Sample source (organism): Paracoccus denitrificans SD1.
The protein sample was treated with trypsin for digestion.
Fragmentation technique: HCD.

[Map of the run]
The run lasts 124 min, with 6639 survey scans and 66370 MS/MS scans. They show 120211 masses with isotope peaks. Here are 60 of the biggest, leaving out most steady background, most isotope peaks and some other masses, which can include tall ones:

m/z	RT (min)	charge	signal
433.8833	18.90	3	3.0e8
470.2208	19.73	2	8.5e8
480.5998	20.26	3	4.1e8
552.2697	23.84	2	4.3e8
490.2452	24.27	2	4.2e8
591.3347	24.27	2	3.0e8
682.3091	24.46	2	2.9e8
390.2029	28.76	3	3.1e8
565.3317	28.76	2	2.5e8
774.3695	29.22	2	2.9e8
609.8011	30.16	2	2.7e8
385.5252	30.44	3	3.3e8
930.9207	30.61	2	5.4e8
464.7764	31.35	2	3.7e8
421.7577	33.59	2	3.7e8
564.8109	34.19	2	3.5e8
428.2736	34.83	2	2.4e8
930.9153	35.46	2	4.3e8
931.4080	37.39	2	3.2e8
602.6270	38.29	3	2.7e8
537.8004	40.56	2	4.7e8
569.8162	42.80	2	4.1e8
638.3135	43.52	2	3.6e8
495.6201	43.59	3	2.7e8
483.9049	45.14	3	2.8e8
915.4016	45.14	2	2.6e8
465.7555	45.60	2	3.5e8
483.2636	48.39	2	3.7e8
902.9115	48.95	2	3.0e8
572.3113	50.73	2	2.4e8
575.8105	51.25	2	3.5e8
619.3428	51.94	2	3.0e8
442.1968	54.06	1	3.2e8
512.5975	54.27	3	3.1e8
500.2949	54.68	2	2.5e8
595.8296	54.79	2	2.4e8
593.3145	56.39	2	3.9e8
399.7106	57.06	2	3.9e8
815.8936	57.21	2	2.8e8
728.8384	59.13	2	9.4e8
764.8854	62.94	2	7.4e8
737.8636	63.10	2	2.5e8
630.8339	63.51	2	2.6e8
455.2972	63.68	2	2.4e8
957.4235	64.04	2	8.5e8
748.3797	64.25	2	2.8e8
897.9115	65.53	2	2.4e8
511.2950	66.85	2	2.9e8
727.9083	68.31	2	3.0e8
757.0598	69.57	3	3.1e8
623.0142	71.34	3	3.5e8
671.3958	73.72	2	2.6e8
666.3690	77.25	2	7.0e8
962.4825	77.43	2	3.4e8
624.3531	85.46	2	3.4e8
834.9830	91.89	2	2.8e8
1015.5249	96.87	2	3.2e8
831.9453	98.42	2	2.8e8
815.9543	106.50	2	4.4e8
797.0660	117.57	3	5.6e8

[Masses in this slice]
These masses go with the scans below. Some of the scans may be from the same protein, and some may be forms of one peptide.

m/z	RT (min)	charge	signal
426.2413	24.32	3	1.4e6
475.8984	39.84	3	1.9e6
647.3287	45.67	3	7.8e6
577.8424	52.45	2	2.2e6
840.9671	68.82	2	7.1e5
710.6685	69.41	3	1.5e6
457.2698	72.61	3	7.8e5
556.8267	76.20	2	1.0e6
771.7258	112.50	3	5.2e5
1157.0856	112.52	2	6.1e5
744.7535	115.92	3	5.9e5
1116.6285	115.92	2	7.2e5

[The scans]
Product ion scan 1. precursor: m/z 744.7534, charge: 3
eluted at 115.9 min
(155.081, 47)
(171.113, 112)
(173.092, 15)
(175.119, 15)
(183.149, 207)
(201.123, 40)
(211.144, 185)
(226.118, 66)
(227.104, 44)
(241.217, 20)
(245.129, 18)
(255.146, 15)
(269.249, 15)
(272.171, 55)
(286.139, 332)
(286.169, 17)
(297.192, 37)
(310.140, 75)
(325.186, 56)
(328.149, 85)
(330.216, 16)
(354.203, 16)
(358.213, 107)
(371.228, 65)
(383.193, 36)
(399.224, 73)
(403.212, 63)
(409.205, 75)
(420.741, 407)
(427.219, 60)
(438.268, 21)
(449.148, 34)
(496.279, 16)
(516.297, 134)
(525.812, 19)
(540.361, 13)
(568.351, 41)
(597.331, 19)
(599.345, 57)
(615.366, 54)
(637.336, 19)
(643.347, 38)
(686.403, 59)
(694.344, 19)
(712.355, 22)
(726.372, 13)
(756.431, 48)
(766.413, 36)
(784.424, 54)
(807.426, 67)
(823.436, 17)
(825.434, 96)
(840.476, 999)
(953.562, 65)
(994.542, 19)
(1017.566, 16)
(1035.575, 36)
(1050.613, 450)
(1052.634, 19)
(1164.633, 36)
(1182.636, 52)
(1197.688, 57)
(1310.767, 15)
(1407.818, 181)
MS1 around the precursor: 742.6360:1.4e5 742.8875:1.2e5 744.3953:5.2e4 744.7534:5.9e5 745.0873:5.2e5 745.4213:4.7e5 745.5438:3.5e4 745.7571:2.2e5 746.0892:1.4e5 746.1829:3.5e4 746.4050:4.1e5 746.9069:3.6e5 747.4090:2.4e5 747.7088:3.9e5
Best candidate: GIDLPETVPLFPLPGAVLMPR
P(correct): 99%
Alternatives: none found
Fragment assignments: 175.119 y1+; 272.171 y2+; 403.212 y3+; 516.297 y4+; 615.366 y5+; 686.403 y6+; 840.476 y8+; 420.741 y8++; 953.562 y9+; 1050.613 y10+; 525.812 y10++; 1197.688 y11+; 599.345 y11++; 1310.767 y12+; 1407.818 y13+; 171.113 b2+; 286.139 b3+; 399.224 b4+; 496.279 b5+; 726.372 b7+; 825.434 b8+; 1035.575 b10+; 1182.636 b11+; 255.146 y2-NH3+; 807.426 b8-H2O+; 1017.566 b10-H2O+; 1164.633 b11-H2O+; 371.228 a4+; 155.081 internal PG; 183.149 internal LP-CO; 201.123 internal TV; 211.144 internal LP; 226.118 internal PGA; 227.104 internal PE; 245.129 internal FP; 310.140 internal PET-H2O; 325.186 internal PGAV; 328.149 internal PET; 358.213 internal PLF; 427.219 internal PETV; 438.268 internal PGAVL; 568.351 internal PLFPL

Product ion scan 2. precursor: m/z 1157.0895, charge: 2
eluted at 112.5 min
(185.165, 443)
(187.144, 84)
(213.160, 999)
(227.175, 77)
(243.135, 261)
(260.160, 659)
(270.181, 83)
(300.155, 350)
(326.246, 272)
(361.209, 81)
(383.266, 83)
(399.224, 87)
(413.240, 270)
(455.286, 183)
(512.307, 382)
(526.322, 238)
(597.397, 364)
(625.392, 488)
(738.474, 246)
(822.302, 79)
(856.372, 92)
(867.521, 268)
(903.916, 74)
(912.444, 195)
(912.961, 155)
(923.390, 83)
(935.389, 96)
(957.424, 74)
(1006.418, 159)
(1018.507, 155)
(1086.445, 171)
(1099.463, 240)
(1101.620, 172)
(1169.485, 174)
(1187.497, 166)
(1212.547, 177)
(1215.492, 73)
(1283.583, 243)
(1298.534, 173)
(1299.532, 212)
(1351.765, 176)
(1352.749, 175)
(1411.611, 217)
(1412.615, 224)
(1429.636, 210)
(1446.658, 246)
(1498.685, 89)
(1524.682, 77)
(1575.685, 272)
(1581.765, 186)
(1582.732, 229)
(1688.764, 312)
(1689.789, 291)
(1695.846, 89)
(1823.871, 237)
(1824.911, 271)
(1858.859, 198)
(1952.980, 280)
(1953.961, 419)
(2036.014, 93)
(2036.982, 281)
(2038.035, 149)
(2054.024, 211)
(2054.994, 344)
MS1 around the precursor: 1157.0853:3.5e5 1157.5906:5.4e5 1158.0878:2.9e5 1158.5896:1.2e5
Best candidate: VLLEGLLEYALHGGDNEETIQ
P(correct): 90%
Alternatives: none found
Fragment assignments: 260.160 y2+; 361.209 y3+; 1099.463 y10+; 1212.547 y11+; 1283.583 y12+; 1446.658 y13+; 1575.685 y14+; 1688.764 y15+; 1858.859 y17+; 213.160 b2+; 326.246 b3+; 455.286 b4+; 512.307 b5+; 625.392 b6+; 738.474 b7+; 867.521 b8+; 1101.620 b10+; 1351.765 b12+; 1952.980 b18+; 2054.024 b19+; 243.135 y2-NH3+; 1429.636 y13-NH3+; 2036.014 b19-H2O+; 2036.982 b19-NH3+; 1018.507 b19-H2O++; 185.165 a2+; 597.397 a6+; 227.175 internal LL; 300.155 internal LEG; 413.240 internal LLEG

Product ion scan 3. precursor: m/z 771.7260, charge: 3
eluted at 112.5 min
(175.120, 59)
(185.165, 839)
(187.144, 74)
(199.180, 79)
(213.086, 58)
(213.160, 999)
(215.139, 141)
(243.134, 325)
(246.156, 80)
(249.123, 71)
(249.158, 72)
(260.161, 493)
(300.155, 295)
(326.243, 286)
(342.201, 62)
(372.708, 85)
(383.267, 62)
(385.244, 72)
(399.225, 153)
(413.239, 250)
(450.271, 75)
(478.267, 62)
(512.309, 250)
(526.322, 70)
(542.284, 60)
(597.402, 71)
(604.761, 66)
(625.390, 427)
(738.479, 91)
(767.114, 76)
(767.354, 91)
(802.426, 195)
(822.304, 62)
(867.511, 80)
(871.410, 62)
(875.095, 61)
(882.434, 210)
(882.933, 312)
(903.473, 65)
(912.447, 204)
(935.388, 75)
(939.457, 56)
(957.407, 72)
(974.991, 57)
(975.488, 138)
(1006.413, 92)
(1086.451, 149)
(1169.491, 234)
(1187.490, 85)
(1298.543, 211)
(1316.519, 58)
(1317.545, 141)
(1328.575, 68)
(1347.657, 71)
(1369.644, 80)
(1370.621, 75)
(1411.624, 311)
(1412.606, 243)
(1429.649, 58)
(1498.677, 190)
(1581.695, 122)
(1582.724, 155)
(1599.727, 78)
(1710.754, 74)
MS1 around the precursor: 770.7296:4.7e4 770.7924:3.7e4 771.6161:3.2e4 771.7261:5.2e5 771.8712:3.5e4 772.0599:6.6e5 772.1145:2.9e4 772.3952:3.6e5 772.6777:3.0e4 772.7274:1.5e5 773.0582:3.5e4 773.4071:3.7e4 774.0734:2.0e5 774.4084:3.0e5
Same neutral mass as scan 2, at another charge and at about the same time. Recurring here: that scan's b2+, b3+, b5+, b6+, b7+, b8+ and y2+.
Best candidate: VLLEGLLEYALHGGDNEETIQ
P(correct): 90%
Alternatives: none found
Fragment assignments: 260.161 y2+; 213.160 b2+; 326.243 b3+; 512.309 b5+; 625.390 b6+; 738.479 b7+; 867.511 b8+; 912.447 b17++; 243.134 y2-NH3+; 1429.649 y13-NH3+; 903.473 b17-H2O++; 185.165 a2+; 187.144 internal TI-CO; 215.139 internal TI; 300.155 internal LEG; 413.239 internal LLEG

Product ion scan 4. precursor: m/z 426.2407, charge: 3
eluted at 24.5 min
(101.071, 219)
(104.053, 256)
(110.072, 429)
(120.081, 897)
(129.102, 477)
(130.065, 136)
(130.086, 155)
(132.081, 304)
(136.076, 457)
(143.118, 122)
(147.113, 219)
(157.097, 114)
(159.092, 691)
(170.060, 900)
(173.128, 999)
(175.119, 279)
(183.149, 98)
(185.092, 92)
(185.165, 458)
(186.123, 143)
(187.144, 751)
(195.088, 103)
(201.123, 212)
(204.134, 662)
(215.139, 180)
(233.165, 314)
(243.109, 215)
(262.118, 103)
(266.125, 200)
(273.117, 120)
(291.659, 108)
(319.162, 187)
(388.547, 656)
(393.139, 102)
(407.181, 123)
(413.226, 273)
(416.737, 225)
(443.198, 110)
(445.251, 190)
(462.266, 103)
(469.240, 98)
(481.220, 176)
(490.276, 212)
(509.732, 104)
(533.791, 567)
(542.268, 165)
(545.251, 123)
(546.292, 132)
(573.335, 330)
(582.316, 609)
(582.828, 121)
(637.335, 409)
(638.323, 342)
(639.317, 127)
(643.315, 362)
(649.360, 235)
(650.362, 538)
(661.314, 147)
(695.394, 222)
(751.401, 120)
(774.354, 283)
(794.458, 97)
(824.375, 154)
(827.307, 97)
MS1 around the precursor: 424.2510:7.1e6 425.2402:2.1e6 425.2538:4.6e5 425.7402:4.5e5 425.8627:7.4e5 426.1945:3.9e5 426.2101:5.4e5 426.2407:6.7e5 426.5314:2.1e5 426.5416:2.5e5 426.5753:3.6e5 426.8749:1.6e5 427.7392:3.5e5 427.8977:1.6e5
Best candidate: LPSGQVLHAQAR
P(correct): 99%
Alternatives: none found
Fragment assignments: 175.119 y1+; 445.251 y4+; 291.659 y5++; 695.394 y6+; 794.458 y7+; 490.276 y9++; 533.791 y10++; 388.547 y11+++; 416.737 b8++; 183.149 a2+; 101.071 imm Q; 110.072 imm H
Likely co-fragmented peptide: IFNQMTETHR/3 at m/z 426.21, with 413.226 y3+; 542.268 y4+; 643.315 y5+; 774.354 y6+

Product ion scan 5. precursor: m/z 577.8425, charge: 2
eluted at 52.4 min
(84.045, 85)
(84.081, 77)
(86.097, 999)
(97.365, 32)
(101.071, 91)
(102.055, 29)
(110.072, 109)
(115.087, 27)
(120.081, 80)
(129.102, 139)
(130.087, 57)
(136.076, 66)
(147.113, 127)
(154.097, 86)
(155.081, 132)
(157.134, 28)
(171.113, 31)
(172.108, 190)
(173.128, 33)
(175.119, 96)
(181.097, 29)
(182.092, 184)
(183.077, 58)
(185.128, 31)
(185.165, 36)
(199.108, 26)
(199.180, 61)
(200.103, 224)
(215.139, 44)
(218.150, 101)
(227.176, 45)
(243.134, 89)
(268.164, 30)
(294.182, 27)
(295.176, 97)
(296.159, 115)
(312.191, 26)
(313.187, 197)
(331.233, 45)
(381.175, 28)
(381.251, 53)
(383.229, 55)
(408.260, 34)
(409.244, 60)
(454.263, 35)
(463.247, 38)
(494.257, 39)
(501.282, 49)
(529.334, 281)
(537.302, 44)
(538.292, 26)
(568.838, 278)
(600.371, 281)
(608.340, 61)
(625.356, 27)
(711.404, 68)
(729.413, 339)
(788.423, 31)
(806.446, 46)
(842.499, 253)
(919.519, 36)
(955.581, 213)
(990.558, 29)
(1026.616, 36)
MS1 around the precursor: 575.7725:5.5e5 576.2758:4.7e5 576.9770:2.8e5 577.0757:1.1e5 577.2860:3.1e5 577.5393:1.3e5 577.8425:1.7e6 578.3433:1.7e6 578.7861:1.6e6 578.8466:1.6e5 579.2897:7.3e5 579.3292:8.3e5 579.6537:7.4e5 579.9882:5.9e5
Best candidate: QALLEAPTLAK
P(correct): 99%
Alternatives: none found
Fragment assignments: 147.113 y1+; 218.150 y2+; 331.233 y3+; 529.334 y5+; 600.371 y6+; 729.413 y7+; 842.499 y8+; 955.581 y9+; 1026.616 y10+; 200.103 b2+; 313.187 b3+; 129.102 y1-H2O+; 130.087 y1-NH3+; 711.404 y7-H2O+; 182.092 b2-H2O+; 183.077 b2-NH3+; 295.176 b3-H2O+; 296.159 b3-NH3+; 408.260 b4-H2O+; 409.244 b4-NH3+; 537.302 b5-H2O+; 538.292 b5-NH3+; 608.340 b6-H2O+; 806.446 b8-H2O+; 919.519 b9-H2O+; 990.558 b10-H2O+; 101.071 a1+; 172.108 a2+; 568.838 parent-H2O++; 157.134 internal AL-CO; 171.113 internal PT-CO; 181.097 internal PT-H2O; 185.128 internal AL; 199.108 internal PT; 199.180 internal LL-CO; 215.139 internal TL; 227.176 internal LL; 243.134 internal LE; 294.182 internal PTL-H2O; 312.191 internal PTL; 383.229 internal APTL; 84.045 imm E-H2O; 84.081 imm K-NH3; 86.097 imm L/I; 102.055 imm E

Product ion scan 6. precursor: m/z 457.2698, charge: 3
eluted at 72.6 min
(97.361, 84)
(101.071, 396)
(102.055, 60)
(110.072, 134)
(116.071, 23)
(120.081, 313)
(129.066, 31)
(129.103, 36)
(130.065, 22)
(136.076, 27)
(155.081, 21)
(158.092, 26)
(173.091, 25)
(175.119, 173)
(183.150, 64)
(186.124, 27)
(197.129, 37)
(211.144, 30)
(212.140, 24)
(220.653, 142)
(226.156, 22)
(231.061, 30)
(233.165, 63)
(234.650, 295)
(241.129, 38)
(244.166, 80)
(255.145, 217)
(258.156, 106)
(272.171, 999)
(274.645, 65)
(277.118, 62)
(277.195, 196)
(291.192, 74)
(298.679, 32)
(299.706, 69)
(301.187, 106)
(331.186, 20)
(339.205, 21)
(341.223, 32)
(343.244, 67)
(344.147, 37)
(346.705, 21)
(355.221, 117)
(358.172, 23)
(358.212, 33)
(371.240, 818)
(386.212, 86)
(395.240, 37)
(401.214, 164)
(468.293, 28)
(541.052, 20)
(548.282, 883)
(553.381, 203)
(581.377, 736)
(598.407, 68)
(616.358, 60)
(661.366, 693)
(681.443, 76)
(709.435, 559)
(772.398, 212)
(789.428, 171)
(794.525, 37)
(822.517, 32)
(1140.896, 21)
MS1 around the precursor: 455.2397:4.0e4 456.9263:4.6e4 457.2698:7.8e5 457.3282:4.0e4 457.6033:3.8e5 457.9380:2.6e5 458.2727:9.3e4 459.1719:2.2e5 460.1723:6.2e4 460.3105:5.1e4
Best candidate: TRLPLQIFEPR
P(correct): 99%
Alternatives: none found
Fragment assignments: 175.119 y1+; 272.171 y2+; 401.214 y3+; 548.282 y4+; 274.645 y4++; 661.366 y5+; 331.186 y5++; 789.428 y6+; 258.156 b2+; 371.240 b3+; 186.124 b3++; 468.293 b4+; 234.650 b4++; 581.377 b5+; 291.192 b5++; 709.435 b6+; 355.221 b6++; 822.517 b7+; 158.092 y1-NH3+; 255.145 y2-NH3+; 772.398 y6-NH3+; 386.212 y6-H2O++; 241.129 b2-NH3+; 346.705 b6-NH3++; 343.244 a3+; 553.381 a5+; 681.443 a6+; 794.525 a7+; 183.150 internal LP-CO; 211.144 internal LP; 277.118 internal FE; 339.205 internal PLQ; 101.071 imm Q; 102.055 imm E; 120.081 imm F

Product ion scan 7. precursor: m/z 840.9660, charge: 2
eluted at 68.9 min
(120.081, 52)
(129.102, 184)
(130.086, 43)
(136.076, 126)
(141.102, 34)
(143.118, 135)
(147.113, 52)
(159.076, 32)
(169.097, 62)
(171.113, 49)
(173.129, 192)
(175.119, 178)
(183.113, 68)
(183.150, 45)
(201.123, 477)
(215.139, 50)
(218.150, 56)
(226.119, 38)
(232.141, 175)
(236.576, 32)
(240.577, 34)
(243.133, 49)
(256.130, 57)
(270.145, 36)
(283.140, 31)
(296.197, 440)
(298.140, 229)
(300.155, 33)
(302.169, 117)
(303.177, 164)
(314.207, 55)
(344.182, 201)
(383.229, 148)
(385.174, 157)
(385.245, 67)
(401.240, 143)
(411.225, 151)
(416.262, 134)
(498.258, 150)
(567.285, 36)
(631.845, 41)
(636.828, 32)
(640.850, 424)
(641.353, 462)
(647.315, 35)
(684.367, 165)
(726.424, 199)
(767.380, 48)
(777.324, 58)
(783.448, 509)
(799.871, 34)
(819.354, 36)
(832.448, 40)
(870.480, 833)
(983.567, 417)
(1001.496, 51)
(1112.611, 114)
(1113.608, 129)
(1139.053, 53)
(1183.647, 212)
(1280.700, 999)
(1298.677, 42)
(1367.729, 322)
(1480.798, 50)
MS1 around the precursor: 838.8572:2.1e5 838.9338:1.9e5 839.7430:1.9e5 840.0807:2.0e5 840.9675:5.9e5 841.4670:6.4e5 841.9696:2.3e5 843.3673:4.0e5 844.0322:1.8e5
Best candidate: VTISPAELSGPNVLAGR
P(correct): 99%
Alternatives: none found
Fragment assignments: 175.119 y1+; 232.141 y2+; 303.177 y3+; 416.262 y4+; 726.424 y7+; 783.448 y8+; 870.480 y9+; 983.567 y10+; 1112.611 y11+; 1183.647 y12+; 1280.700 y13+; 640.850 y13++; 1367.729 y14+; 684.367 y14++; 1480.798 y15+; 201.123 b2+; 314.207 b3+; 401.240 b4+; 631.845 y13-H2O++; 183.113 b2-H2O+; 296.197 b3-H2O+; 383.229 b4-H2O+; 173.129 a2+; 832.448 parent-NH3++; 141.102 internal PA-CO; 169.097 internal PA; 215.139 internal TI; 243.133 internal EL; 256.130 internal SPA; 298.140 internal PAE; 302.169 internal TIS; 385.174 internal SPAE; 411.225 internal PAEL; 498.258 internal PAELS; 641.353 y13++ isotope; 1113.608 y11+ isotope

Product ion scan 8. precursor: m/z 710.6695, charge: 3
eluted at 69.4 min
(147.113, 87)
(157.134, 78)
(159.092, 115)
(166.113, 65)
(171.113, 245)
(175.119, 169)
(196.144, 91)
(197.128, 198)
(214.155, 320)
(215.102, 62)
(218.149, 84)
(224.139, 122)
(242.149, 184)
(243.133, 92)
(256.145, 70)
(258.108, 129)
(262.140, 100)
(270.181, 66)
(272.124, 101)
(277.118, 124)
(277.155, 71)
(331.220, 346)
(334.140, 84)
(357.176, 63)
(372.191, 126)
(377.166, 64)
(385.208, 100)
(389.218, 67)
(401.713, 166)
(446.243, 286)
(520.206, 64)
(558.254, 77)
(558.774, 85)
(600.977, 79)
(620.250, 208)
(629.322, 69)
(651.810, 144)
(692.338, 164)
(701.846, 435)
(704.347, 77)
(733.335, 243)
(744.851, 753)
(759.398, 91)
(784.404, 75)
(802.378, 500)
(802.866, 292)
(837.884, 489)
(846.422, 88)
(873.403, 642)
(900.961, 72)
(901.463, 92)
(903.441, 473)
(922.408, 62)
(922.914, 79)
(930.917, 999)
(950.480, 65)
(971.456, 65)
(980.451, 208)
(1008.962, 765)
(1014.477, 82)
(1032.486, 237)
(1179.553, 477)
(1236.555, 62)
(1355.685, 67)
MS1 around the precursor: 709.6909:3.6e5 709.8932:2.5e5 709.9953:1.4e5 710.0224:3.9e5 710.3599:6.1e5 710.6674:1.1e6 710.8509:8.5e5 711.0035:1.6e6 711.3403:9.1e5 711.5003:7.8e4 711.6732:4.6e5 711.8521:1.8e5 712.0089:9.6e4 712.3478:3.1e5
Best candidate: unassigned
Several fragments fit a peptide of similar m/z: QLFEGLLNEDDK/2 at m/z 710.85, with 147.113 y1+; 242.149 b2+; 262.140 y2+; 377.166 y3+; 389.218 b3+; 620.250 y5+; 733.335 y6+; 846.422 y7+; 903.441 y8+; 1032.486 y9+; 1179.553 y10+

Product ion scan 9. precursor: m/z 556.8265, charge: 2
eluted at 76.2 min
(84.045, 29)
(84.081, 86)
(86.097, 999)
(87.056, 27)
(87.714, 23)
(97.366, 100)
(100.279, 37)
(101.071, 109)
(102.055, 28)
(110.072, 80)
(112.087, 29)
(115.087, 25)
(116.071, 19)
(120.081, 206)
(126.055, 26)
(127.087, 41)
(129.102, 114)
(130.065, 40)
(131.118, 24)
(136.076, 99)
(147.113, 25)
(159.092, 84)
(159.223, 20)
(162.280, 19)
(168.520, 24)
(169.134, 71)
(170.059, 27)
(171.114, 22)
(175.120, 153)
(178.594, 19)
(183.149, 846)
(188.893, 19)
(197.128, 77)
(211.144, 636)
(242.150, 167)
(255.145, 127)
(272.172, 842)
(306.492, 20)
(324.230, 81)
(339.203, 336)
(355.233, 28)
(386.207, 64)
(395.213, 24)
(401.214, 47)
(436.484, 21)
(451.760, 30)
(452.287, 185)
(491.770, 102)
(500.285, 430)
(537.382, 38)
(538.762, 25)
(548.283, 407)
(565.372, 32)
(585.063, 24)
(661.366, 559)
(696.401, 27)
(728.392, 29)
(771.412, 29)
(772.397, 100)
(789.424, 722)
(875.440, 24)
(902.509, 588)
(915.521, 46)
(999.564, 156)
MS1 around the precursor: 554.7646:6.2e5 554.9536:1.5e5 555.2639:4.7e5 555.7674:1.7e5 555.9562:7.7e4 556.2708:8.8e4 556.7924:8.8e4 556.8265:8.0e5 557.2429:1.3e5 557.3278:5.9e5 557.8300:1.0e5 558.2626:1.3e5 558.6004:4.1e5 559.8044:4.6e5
Relative to scan 6, the neutral mass is about 257.15 Da lighter. Shared peaks include that scan's y1+, y2+, y3+, y4+, y5+ and y6+. Moved by the same mass: that scan's b4+ to 211.144 (b2+ here), b5+ to 324.230 (b3+ here), b6+ to 452.287 (b4+ here), b7+ to 565.372 (b5+ here).
Best candidate: LPLQIFEPR
P(correct): 99%
Alternatives: none found
Fragment assignments: 175.120 y1+; 272.172 y2+; 401.214 y3+; 548.283 y4+; 661.366 y5+; 789.424 y6+; 395.213 y6++; 902.509 y7+; 451.760 y7++; 999.564 y8+; 500.285 y8++; 211.144 b2+; 324.230 b3+; 452.287 b4+; 565.372 b5+; 255.145 y2-NH3+; 771.412 y6-H2O+; 772.397 y6-NH3+; 386.207 y6-H2O++; 491.770 y8-NH3++; 183.149 a2+; 242.150 internal LQ; 339.203 internal PLQ; 355.233 internal LQI; 84.045 imm E-H2O; 86.097 imm L/I; 101.071 imm Q; 102.055 imm E; 112.087 imm R-NH3; 120.081 imm F

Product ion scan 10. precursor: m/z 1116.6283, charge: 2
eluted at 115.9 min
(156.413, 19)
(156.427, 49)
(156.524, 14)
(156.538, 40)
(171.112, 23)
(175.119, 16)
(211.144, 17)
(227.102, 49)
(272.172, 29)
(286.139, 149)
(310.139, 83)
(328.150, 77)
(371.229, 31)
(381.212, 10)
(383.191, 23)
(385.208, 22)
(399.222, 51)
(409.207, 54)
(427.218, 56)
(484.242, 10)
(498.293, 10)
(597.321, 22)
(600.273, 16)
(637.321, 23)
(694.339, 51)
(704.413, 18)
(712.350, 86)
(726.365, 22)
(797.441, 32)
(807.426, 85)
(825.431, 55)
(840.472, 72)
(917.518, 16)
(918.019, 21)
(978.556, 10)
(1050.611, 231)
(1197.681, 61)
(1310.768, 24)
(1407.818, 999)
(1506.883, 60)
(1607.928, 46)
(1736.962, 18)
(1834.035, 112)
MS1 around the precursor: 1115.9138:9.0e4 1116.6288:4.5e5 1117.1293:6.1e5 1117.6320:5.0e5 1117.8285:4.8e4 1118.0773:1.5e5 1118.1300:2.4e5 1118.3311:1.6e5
The same neutral mass as scan 1, at another charge and at about the same time. Shared peaks include scan 1's b8+, y1+, y2+, y8+, y10+, y11+, y12+ and y13+.
Best candidate: GIDLPETVPLFPLPGAVLMPR
P(correct): 99%
Alternatives: none found
Fragment assignments: 175.119 y1+; 272.172 y2+; 840.472 y8+; 1050.611 y10+; 1197.681 y11+; 1310.768 y12+; 1407.818 y13+; 704.413 y13++; 1506.883 y14+; 1607.928 y15+; 1736.962 y16+; 1834.035 y17+; 917.518 y17++; 171.112 b2+; 286.139 b3+; 399.222 b4+; 726.365 b7+; 825.431 b8+; 381.212 b4-H2O+; 807.426 b8-H2O+; 371.229 a4+; 797.441 a8+; 211.144 internal LP; 227.102 internal PE; 310.139 internal PET-H2O; 328.150 internal PET; 427.218 internal PETV; 918.019 y17++ isotope

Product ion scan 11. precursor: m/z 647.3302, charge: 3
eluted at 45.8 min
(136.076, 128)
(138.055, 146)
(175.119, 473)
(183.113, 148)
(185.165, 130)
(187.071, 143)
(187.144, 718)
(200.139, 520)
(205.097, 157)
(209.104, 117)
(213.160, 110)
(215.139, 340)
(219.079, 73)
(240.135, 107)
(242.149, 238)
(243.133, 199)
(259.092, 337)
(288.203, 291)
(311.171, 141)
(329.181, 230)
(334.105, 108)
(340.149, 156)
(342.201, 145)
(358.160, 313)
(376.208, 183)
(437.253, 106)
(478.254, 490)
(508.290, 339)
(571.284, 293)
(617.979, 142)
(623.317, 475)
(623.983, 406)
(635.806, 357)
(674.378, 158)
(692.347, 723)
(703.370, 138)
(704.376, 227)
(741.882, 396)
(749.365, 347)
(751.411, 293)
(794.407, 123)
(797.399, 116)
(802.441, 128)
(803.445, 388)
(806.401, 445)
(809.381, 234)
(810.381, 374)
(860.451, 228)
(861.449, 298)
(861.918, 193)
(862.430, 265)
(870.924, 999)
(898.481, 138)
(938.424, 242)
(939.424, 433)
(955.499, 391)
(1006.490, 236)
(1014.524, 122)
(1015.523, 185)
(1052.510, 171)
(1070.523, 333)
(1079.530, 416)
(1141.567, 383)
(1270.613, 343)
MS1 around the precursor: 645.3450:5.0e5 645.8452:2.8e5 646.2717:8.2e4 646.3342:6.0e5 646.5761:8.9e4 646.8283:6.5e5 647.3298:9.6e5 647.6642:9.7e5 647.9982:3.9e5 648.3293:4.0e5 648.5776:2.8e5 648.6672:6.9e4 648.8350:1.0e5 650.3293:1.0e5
Best candidate: no peptide assigned

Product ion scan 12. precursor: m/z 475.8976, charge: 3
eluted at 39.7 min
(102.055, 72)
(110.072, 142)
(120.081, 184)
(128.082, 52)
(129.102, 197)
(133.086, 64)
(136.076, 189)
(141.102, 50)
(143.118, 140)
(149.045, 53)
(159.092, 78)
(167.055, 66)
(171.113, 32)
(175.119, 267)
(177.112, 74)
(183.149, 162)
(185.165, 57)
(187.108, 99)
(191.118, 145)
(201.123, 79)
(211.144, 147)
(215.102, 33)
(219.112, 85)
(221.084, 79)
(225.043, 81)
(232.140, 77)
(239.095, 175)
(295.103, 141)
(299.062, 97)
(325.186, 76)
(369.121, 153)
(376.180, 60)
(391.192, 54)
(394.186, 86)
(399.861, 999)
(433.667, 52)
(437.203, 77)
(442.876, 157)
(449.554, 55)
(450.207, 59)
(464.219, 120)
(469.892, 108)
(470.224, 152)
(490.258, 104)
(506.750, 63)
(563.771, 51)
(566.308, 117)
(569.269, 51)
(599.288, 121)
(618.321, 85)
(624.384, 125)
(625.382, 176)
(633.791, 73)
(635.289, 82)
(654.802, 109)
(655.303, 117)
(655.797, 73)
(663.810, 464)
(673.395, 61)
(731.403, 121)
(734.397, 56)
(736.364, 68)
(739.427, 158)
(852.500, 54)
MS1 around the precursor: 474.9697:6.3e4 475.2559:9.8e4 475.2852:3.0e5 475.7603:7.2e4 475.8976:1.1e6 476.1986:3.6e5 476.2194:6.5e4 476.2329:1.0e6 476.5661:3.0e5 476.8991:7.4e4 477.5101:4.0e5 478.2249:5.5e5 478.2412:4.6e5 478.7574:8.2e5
Best candidate: unidentified

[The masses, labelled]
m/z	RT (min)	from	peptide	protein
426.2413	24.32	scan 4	LPSGQVLHAQAR	ABC transporter related protein (A1BBW0)
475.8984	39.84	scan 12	unknown	-
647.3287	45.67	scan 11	unknown	-
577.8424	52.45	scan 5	QALLEAPTLAK	Peptidase S16, lon domain protein (A1B4L6)
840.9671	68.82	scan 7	VTISPAELSGPNVLAGR	ABC transporter related protein (A1BBW0)
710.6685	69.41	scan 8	unknown	-
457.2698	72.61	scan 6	TRLPLQIFEPR	Peptidase S16, lon domain protein (A1B4L6)
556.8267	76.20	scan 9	LPLQIFEPR	Peptidase S16, lon domain protein (A1B4L6)
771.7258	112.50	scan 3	VLLEGLLEYALHGGDNEETIQ	Peptidase S16, lon domain protein (A1B4L6)
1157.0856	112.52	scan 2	VLLEGLLEYALHGGDNEETIQ	Peptidase S16, lon domain protein (A1B4L6)
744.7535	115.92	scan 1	GIDLPETVPLFPLPGAVLMPR	Peptidase S16, lon domain protein (A1B4L6)
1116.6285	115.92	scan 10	GIDLPETVPLFPLPGAVLMPR	Peptidase S16, lon domain protein (A1B4L6)

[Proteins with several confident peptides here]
- Scans 1, 2, 3, 5, 6, 9 and 10: 5 peptides of Peptidase S16, lon domain protein (Pden_2370, A1B4L6). These scans cover residues 4-35, 179-189 and 192-212 of its 212 residues.
- Scans 4 and 7: 2 peptides of ABC transporter related protein (Pden_4944, A1BBW0). These scans cover residues 261-272 and 290-306 of its 364 residues.